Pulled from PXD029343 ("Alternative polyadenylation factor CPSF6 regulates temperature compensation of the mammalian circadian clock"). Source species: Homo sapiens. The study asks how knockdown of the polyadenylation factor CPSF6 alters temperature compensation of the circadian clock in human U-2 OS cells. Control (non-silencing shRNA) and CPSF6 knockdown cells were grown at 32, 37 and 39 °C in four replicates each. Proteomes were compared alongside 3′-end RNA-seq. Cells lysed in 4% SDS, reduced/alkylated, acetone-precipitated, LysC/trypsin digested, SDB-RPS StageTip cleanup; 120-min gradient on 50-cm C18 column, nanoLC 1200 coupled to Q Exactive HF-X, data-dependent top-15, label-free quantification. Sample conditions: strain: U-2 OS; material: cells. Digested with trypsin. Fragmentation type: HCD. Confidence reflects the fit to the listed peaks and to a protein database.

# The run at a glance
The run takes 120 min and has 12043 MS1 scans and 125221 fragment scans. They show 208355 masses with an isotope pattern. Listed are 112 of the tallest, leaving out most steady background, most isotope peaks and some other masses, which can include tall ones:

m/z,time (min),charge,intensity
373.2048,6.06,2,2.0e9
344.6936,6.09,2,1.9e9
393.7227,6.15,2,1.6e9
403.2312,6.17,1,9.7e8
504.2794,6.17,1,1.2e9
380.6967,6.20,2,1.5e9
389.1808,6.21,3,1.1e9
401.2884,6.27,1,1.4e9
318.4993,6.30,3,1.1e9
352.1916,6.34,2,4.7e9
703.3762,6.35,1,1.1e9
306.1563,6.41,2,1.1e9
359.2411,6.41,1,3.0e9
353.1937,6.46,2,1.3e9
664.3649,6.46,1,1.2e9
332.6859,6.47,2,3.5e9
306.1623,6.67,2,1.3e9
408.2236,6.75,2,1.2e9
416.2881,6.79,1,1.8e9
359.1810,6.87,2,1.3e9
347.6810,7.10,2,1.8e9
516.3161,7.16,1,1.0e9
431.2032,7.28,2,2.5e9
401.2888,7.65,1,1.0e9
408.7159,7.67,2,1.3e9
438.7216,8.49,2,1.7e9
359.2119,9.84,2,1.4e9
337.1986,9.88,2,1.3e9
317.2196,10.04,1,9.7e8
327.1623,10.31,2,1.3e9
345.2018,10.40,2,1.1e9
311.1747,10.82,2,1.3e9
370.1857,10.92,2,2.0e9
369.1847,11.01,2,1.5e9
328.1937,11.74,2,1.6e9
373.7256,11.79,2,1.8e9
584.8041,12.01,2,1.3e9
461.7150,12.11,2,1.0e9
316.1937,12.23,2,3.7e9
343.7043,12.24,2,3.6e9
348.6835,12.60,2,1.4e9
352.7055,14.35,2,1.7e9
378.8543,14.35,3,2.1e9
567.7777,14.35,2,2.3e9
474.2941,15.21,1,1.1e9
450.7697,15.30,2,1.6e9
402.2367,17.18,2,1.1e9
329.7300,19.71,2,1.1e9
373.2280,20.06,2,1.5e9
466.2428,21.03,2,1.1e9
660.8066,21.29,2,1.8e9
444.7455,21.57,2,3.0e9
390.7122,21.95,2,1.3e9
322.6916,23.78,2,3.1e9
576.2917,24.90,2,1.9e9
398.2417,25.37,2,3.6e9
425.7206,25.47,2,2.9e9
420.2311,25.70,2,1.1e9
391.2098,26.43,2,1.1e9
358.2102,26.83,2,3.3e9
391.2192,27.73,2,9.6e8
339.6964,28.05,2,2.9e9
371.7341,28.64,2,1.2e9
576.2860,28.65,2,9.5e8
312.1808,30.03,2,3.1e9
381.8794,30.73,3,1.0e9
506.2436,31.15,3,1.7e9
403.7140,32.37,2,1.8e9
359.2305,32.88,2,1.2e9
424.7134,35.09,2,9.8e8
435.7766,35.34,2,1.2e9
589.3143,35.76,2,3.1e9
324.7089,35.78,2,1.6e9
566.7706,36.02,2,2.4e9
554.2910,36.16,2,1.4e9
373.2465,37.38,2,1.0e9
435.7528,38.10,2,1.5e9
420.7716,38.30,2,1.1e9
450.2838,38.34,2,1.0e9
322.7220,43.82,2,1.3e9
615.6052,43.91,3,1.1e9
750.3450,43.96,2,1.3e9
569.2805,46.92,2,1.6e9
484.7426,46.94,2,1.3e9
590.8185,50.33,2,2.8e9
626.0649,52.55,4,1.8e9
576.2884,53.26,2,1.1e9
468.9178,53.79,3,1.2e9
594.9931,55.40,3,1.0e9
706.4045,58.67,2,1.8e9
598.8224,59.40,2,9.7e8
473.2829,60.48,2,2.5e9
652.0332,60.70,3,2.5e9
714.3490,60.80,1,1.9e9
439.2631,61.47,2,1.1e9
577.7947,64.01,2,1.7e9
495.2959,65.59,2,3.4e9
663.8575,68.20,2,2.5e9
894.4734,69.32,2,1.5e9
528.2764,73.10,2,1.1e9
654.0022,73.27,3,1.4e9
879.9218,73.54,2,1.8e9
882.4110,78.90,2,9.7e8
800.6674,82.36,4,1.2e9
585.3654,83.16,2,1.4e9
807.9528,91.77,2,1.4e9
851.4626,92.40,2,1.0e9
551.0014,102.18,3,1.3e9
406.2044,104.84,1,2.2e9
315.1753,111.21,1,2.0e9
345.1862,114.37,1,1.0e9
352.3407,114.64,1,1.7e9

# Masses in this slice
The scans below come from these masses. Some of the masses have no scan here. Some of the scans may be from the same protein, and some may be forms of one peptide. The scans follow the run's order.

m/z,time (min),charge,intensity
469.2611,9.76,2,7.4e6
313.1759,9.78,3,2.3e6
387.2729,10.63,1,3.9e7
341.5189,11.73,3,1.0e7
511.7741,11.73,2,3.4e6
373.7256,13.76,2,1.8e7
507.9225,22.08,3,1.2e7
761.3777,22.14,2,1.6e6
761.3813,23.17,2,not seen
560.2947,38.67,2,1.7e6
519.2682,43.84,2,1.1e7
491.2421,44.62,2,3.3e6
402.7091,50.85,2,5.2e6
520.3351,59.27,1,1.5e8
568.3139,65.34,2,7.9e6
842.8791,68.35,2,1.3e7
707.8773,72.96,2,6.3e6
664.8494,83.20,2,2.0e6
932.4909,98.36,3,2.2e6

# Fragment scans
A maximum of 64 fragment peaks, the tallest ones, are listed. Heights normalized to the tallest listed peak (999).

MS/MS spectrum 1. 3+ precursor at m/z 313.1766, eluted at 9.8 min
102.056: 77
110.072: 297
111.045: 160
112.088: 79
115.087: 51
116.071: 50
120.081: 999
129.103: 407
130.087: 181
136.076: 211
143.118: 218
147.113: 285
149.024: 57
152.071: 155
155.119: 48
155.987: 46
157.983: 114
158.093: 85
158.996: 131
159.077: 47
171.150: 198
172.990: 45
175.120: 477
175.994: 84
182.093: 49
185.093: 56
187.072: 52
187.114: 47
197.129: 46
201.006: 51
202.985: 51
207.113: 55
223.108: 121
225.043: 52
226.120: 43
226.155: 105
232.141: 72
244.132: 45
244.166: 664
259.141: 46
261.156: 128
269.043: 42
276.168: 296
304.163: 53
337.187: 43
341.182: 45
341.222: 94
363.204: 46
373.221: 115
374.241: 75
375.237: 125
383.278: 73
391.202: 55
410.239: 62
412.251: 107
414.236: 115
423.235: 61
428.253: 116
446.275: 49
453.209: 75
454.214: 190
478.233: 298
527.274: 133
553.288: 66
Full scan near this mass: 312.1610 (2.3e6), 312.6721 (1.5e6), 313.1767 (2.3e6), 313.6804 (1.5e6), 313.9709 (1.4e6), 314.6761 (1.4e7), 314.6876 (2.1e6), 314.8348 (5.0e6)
Interpreted peaks:
175.12	y1
276.17	y2
375.24	y3
446.28	y4
363.20	b3
158.09	y1-NH3
259.14	y2-NH3
102.06	immonium E
112.09	immonium R-NH3
136.08	immonium Y
Peptide call: KYAEAVTR
Reliability: very strong, 99%

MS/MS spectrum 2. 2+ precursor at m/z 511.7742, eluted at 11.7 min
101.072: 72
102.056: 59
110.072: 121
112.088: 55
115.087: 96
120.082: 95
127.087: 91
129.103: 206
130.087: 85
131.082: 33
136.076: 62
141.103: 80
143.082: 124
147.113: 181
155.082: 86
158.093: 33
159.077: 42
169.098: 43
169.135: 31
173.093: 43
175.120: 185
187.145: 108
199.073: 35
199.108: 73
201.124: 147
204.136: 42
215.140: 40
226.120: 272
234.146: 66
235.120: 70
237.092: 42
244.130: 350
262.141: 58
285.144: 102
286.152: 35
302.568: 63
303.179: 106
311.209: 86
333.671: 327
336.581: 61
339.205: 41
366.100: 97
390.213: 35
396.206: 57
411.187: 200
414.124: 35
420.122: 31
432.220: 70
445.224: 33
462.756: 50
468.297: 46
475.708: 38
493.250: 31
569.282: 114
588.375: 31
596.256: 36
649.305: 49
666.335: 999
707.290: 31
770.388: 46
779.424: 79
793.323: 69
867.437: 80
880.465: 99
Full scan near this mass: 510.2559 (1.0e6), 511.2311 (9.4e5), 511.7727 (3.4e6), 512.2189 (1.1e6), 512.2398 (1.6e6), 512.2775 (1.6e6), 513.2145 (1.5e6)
Interpreted peaks:
175.12	y1
303.18	y2
432.22	y3
569.28	y4
285.14	y4^2
666.34	y5
333.67	y5^2
779.42	y6
390.21	y6^2
880.47	y7
143.08	b2
244.13	b3
158.09	y1-NH3
286.15	y2-NH3
649.31	y5-NH3
226.12	b3-H2O
339.21	b4-H2O
115.09	a2
155.08	internal-AT-H2O
173.09	internal-AT
187.15	internal-TL-CO
215.14	internal-TL
235.12	internal-PH
101.07	immonium Q
102.06	immonium E
110.07	immonium H
112.09	immonium R-NH3
Peptide call: AATLPHEQR
Reliability: very strong, 99%

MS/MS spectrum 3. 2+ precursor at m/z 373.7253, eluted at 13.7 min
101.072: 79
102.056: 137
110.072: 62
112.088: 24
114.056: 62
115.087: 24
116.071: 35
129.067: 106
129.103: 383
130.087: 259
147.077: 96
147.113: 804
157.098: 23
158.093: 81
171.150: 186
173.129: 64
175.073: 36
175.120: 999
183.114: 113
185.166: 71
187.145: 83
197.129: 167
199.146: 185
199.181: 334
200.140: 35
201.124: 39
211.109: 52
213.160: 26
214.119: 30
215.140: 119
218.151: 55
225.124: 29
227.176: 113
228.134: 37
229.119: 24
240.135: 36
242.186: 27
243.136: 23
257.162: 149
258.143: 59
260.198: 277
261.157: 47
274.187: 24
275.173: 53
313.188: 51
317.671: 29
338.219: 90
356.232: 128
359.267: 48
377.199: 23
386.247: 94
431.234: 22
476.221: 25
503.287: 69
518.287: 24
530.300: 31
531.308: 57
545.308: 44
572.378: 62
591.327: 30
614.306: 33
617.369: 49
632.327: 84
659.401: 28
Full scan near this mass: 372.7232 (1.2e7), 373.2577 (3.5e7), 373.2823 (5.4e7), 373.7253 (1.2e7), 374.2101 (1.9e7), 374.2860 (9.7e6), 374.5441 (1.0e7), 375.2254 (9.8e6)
Interpreted peaks:
147.11	y1
260.20	y2
359.27	y3
572.38	y5
175.07	b2
129.10	y1-H2O
130.09	y1-NH3
242.19	y2-H2O
147.08	a2
313.19	internal-NVV
Peptide call: SSNVVIK
Reliability: moderate, 70%
Also possible: SSNVVLK - very weak, 30%

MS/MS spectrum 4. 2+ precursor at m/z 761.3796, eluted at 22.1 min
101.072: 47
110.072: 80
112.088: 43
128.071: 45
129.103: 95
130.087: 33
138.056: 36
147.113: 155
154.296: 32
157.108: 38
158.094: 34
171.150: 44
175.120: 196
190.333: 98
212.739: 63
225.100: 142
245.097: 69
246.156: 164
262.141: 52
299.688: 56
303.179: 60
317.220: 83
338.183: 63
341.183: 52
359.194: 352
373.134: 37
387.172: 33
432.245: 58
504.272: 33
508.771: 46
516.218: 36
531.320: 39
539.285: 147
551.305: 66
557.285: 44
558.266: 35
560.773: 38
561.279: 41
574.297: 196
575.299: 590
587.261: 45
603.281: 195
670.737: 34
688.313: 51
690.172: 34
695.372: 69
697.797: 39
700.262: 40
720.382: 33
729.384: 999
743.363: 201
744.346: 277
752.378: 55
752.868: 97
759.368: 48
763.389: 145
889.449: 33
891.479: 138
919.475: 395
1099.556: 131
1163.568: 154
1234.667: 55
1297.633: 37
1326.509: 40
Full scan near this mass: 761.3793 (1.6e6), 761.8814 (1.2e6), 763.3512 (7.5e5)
Interpreted peaks:
147.11	y1
262.14	y2
359.19	y3
603.28	y5
759.37	y7
225.10	b2
338.18	b3
551.31	b5
763.39	b7
919.48	b9
508.77	b10^2
1163.57	b11
129.10	y1-H2O
130.09	y1-NH3
341.18	y3-H2O
539.29	y5-CH4SO
695.37	y7-CH4SO
891.48	a9
729.38	parent-CH4SO^2
752.38	parent-H2O^2
752.87	parent-NH3^2
110.07	immonium H
112.09	immonium R-NH3
Peptide call: SHLGRPDGVPM[Oxidation]PDK
Reliability: strong, 95%

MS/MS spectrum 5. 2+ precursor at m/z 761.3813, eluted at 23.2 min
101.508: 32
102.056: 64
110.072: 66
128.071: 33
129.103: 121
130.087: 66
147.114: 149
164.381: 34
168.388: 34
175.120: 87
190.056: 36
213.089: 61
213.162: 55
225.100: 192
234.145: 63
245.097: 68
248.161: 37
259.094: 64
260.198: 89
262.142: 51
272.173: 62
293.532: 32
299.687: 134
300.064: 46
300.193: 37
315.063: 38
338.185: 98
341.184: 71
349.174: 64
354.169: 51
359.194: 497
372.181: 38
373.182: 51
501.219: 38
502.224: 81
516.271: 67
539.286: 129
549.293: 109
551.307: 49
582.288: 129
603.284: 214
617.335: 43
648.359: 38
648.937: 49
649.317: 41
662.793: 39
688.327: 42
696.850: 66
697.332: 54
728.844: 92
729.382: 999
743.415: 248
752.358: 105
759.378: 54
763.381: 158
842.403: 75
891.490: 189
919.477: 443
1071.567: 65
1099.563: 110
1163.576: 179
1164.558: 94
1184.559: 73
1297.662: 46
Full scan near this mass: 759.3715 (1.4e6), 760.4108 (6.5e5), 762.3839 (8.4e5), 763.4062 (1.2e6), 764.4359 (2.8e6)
Same precursor as scan 4. The peaks in common include that scan's b7, b9, b11, y1, y2, y3, y5 and y7.
Interpreted peaks:
147.11	y1
262.14	y2
359.19	y3
603.28	y5
759.38	y7
1297.66	y12
225.10	b2
338.19	b3
551.31	b5
648.36	b6
763.38	b7
919.48	b9
1163.58	b11
582.29	b11^2
688.33	b13^2
129.10	y1-H2O
130.09	y1-NH3
341.18	y3-H2O
539.29	y5-CH4SO
1099.56	b11-CH4SO
891.49	a9
729.38	parent-CH4SO^2
213.09	internal-PD
245.10	internal-PM[Oxidation]
110.07	immonium H
Peptide call: SHLGRPDGVPM[Oxidation]PDK
Reliability: strong, 95%

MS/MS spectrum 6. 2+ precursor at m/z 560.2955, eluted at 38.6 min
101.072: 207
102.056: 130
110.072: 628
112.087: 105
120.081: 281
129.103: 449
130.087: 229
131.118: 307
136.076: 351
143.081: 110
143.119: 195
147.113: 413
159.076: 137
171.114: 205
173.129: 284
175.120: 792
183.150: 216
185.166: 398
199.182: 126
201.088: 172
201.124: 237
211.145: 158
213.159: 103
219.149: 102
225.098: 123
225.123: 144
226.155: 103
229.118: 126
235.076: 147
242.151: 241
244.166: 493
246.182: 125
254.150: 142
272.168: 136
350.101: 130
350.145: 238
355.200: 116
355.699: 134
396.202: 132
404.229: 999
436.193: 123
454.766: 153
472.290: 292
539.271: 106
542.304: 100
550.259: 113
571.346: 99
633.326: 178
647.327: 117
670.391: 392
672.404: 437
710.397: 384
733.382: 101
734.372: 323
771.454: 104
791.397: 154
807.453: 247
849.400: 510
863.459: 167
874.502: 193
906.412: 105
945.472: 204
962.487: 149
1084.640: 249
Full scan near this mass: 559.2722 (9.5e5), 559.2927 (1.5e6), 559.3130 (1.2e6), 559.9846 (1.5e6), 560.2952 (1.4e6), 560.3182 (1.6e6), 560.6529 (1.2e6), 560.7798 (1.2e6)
Interpreted peaks: none made
Peptide call: no confident match

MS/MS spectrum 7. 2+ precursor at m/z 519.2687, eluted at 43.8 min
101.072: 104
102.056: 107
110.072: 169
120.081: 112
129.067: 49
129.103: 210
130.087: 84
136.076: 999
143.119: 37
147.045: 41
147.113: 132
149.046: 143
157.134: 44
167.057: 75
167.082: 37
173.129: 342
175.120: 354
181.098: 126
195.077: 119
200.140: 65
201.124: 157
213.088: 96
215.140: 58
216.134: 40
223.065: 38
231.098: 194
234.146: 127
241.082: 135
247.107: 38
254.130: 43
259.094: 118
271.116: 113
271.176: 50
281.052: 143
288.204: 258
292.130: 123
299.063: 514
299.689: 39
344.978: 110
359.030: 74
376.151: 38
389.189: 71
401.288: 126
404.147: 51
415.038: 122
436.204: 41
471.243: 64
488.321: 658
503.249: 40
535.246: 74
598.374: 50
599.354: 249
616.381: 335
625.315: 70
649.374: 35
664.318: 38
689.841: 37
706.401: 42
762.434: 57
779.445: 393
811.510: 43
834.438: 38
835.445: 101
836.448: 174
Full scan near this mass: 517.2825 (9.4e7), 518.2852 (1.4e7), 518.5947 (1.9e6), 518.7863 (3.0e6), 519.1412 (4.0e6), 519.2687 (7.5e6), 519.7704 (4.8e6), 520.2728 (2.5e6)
Interpreted peaks:
175.12	y1
288.20	y2
401.29	y3
488.32	y4
616.38	y5
779.45	y6
259.09	b2
271.18	y2-NH3
598.37	y5-H2O
599.35	y5-NH3
299.69	y5-H2O^2
241.08	b2-H2O
404.15	b3-H2O
102.06	a1
231.10	a2
173.13	internal-SL-CO
201.12	internal-SL
292.13	internal-YQ
101.07	immonium Q
136.08	immonium Y
Peptide call: EEYQSLIR
Reliability: very strong, 99%

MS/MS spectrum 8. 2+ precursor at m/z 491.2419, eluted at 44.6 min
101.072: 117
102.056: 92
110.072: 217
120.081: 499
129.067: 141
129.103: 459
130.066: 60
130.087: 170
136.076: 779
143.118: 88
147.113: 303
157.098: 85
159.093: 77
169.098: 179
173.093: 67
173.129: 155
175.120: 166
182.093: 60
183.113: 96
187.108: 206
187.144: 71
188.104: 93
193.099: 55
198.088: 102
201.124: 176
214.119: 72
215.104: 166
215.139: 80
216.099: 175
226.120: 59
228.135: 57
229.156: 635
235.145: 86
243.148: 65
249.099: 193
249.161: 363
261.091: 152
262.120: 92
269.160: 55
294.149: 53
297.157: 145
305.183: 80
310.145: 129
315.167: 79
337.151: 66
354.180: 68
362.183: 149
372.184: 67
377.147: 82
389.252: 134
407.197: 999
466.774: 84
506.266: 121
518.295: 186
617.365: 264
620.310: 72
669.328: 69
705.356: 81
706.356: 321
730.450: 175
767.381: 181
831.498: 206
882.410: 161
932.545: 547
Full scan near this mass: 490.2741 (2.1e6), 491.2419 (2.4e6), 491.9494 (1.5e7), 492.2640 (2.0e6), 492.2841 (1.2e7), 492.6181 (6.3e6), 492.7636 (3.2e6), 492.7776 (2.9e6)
Interpreted peaks:
147.11	y1
294.15	y2
407.20	y3
506.27	y4
620.31	y5
767.38	y6
882.41	y7
215.10	b2
129.10	y1-H2O
130.09	y1-NH3
187.11	a2
377.15	internal-DFN
120.08	immonium F
Peptide call: VDFNVP[Oxidation]M[Oxidation]K
Reliability: strong, 90%

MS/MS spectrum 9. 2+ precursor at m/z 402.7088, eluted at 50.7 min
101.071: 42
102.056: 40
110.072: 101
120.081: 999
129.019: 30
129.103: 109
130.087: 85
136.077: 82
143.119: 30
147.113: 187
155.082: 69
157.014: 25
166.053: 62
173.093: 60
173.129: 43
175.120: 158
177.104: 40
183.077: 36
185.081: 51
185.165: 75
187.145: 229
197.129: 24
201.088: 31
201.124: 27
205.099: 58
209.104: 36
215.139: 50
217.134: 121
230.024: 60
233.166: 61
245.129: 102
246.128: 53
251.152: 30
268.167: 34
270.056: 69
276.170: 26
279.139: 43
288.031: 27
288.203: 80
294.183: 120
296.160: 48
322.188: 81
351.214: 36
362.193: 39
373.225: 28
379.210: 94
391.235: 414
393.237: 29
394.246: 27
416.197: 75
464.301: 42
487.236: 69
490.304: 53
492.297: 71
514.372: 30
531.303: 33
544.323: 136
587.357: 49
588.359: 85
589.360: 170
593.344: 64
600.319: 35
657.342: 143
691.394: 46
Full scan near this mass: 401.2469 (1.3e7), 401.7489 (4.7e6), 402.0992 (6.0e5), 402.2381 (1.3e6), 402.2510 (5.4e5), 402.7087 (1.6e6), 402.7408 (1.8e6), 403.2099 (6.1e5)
Interpreted peaks:
166.05	y1
279.14	y2
416.20	y3
487.24	y4
600.32	y5
657.34	y6
205.10	b2
102.06	y1-CH4SO
215.14	y2-CH4SO
593.34	y6-CH4SO
177.10	a2
322.19	internal-LAH
379.21	internal-GLAH
110.07	immonium H
120.08	immonium F
Peptide call: FGLAHLM[Oxidation]
Reliability: strong, 95%

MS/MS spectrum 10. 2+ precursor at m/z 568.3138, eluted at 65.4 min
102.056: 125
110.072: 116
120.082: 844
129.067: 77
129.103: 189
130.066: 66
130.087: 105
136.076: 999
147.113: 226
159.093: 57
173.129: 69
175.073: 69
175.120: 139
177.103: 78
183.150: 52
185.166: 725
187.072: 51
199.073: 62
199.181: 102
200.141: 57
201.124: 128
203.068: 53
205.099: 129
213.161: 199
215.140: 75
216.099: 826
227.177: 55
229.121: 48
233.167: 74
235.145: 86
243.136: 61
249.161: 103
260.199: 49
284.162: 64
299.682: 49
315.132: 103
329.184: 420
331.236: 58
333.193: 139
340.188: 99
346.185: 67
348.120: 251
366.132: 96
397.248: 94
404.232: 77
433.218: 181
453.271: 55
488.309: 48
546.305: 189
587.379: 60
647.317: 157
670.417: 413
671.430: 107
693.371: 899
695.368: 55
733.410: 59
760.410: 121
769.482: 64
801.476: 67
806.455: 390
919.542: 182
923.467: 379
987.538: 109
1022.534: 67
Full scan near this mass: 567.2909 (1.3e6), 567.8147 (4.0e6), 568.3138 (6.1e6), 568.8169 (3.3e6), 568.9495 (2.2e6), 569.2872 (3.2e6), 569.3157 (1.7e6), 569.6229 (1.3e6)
Interpreted peaks:
147.11	y1
333.19	y2
404.23	y3
647.32	y5
923.47	y7
1022.53	y8
213.16	b2
129.10	y1-H2O
130.09	y1-NH3
185.17	a2
315.13	internal-NEA
102.06	immonium E
136.08	immonium Y
159.09	immonium W
Peptide call: LVYLNEAWK
Reliability: very strong, 99%

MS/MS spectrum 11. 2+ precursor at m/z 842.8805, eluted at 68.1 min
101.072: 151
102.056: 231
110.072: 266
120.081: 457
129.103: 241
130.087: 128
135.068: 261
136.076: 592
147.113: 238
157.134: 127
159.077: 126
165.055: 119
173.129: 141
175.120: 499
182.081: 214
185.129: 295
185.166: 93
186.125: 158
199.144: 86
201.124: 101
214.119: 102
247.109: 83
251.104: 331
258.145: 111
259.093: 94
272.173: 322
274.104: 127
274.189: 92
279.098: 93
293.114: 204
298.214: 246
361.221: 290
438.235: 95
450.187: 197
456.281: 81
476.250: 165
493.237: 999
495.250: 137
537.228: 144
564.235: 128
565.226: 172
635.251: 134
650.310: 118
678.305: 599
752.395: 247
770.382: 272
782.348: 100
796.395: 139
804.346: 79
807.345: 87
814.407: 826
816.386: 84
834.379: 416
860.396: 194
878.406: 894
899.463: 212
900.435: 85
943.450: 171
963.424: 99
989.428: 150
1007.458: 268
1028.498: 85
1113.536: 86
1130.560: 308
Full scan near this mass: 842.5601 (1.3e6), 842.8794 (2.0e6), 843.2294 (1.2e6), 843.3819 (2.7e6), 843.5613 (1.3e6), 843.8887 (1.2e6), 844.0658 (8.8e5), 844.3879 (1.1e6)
Interpreted peaks: none made
Peptide call: no reliable match

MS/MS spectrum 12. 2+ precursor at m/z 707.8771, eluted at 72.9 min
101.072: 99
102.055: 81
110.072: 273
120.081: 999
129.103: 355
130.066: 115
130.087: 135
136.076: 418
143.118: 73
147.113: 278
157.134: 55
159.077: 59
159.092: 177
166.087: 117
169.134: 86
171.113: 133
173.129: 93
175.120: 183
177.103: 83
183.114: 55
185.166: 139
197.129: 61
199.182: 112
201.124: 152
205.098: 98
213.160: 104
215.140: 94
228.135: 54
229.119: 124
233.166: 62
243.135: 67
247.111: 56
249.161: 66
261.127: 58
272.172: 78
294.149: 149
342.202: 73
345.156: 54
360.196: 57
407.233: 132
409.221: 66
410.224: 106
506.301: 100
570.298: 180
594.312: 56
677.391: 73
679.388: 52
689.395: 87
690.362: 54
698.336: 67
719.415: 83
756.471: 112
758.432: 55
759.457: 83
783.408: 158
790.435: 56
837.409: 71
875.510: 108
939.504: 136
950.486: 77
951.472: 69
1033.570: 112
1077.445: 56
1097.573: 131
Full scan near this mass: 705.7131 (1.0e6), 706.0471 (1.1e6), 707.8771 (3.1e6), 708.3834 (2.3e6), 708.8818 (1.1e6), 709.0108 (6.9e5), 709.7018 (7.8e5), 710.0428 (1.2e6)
Interpreted peaks:
147.11	y1
294.15	y2
407.23	y3
570.30	y4
783.41	y6
939.50	y8
1097.57	y10
171.11	b2
129.10	y1-H2O
130.09	y1-NH3
506.30	y4-CH4SO
719.42	y6-CH4SO
1033.57	y10-CH4SO
143.12	a2
120.08	immonium F
136.08	immonium Y
Peptide call: LGFGTGVNVYLM[Oxidation]K
Reliability: very strong, 99%

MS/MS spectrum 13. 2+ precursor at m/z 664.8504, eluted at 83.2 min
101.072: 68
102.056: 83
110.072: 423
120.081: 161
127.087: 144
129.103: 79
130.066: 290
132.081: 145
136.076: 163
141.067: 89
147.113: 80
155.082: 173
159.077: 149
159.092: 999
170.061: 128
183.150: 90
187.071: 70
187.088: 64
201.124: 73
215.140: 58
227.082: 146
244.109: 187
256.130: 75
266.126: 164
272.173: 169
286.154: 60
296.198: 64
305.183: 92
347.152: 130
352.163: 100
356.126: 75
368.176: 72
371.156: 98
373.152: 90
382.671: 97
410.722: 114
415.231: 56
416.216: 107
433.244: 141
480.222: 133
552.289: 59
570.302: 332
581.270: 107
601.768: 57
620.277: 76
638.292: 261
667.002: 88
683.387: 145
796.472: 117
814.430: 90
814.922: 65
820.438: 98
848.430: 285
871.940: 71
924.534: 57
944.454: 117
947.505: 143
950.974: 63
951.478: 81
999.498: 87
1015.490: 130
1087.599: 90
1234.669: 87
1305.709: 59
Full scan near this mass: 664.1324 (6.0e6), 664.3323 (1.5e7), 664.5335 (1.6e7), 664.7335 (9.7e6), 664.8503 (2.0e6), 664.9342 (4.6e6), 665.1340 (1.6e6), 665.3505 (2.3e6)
Interpreted peaks:
944.45	y8
1015.49	y9
201.12	b2
296.20	b3-H2O
120.08	immonium F
136.08	immonium Y
Peptide call: VTIAGFDLSSYR
Reliability: strong, 90%

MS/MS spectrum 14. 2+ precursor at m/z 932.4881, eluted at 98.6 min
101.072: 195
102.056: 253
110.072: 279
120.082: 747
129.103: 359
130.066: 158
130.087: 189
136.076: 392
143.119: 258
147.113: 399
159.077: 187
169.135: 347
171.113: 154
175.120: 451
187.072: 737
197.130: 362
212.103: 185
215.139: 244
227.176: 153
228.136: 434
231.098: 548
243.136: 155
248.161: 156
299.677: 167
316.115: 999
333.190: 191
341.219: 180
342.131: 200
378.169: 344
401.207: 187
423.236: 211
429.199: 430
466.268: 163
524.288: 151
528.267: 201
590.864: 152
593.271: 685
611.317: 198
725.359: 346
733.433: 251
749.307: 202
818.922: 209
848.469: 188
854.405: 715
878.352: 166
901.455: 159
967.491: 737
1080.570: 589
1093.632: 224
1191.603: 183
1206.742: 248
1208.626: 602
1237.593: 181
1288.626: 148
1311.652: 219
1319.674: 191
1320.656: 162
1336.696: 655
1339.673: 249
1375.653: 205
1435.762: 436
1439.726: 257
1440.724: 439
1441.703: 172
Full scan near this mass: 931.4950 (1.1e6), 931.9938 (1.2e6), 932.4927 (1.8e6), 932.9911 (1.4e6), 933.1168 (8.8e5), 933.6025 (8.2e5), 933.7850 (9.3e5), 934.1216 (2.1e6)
Interpreted peaks:
175.12	y1
423.24	y3
524.29	y4
611.32	y5
725.36	y6
854.41	y7
967.49	y8
1080.57	y9
1208.63	y10
1336.70	y11
1435.76	y12
187.07	b2
316.12	b3
429.20	b4
528.27	b5
1441.70	b13
1191.60	y10-NH3
1319.67	y11-NH3
159.08	a2
401.21	a4
215.14	internal-EI-CO
227.18	internal-LI
228.14	internal-VQ
243.14	internal-EI
341.22	internal-IVQ
101.07	immonium Q
102.06	immonium E
120.08	immonium F
Peptide call: GEEIVQQLIENSTTFR
Reliability: strong, 90%

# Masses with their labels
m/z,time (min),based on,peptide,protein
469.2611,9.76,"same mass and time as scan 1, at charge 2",KYAEAVTR,PGK1
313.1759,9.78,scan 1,KYAEAVTR,PGK1
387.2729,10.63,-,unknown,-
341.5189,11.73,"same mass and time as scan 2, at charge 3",AATLPHEQR,AAGAB
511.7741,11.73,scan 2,AATLPHEQR,AAGAB
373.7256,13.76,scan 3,SSNVVIK (I or L uncertain),PBK (or a close relative)
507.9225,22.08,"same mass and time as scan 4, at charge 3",SHLGRPDGVPM[Oxidation]PDK,PGK1 (or a close relative)
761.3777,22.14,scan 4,SHLGRPDGVPM[Oxidation]PDK,PGK1 (or a close relative)
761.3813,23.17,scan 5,SHLGRPDGVPM[Oxidation]PDK,PGK1 (or a close relative)
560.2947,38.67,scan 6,unknown,-
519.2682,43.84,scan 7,EEYQSLIR,UFC1
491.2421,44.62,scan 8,VDFNVP[Oxidation]M[Oxidation]K,PGK1 (or a close relative)
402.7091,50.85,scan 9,FGLAHLM[Oxidation],UFC1
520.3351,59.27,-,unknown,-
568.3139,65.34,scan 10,LVYLNEAWK,VKORC1L1
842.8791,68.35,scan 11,unknown,-
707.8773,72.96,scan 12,LGFGTGVNVYLM[Oxidation]K,PBK
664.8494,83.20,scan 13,VTIAGFDLSSYR,TPST2
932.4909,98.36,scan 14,GEEIVQQLIENSTTFR,TRMT6

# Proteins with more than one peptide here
- Scans 1, 4, 5 and 8: 3 peptides of Phosphoglycerate kinase 1 (PGK1, P00558). These scans cover residues 23-30, 62-75 and 323-330 of its 417 residues. 2 of the peptides could also come from a close relative.
- Scans 3 and 12: 2 peptides of Lymphokine-activated killer T-cell-originated protein kinase (PBK, Q96KB5). These scans cover residues 38-50 and 170-176 of its 322 residues. 1 of the peptides could also come from a close relative.
- Scans 7 and 9: 2 peptides of Ubiquitin-fold modifier-conjugating enzyme 1 (UFC1, Q9Y3C8). These scans cover residues 34-41 and 132-138 of its 167 residues.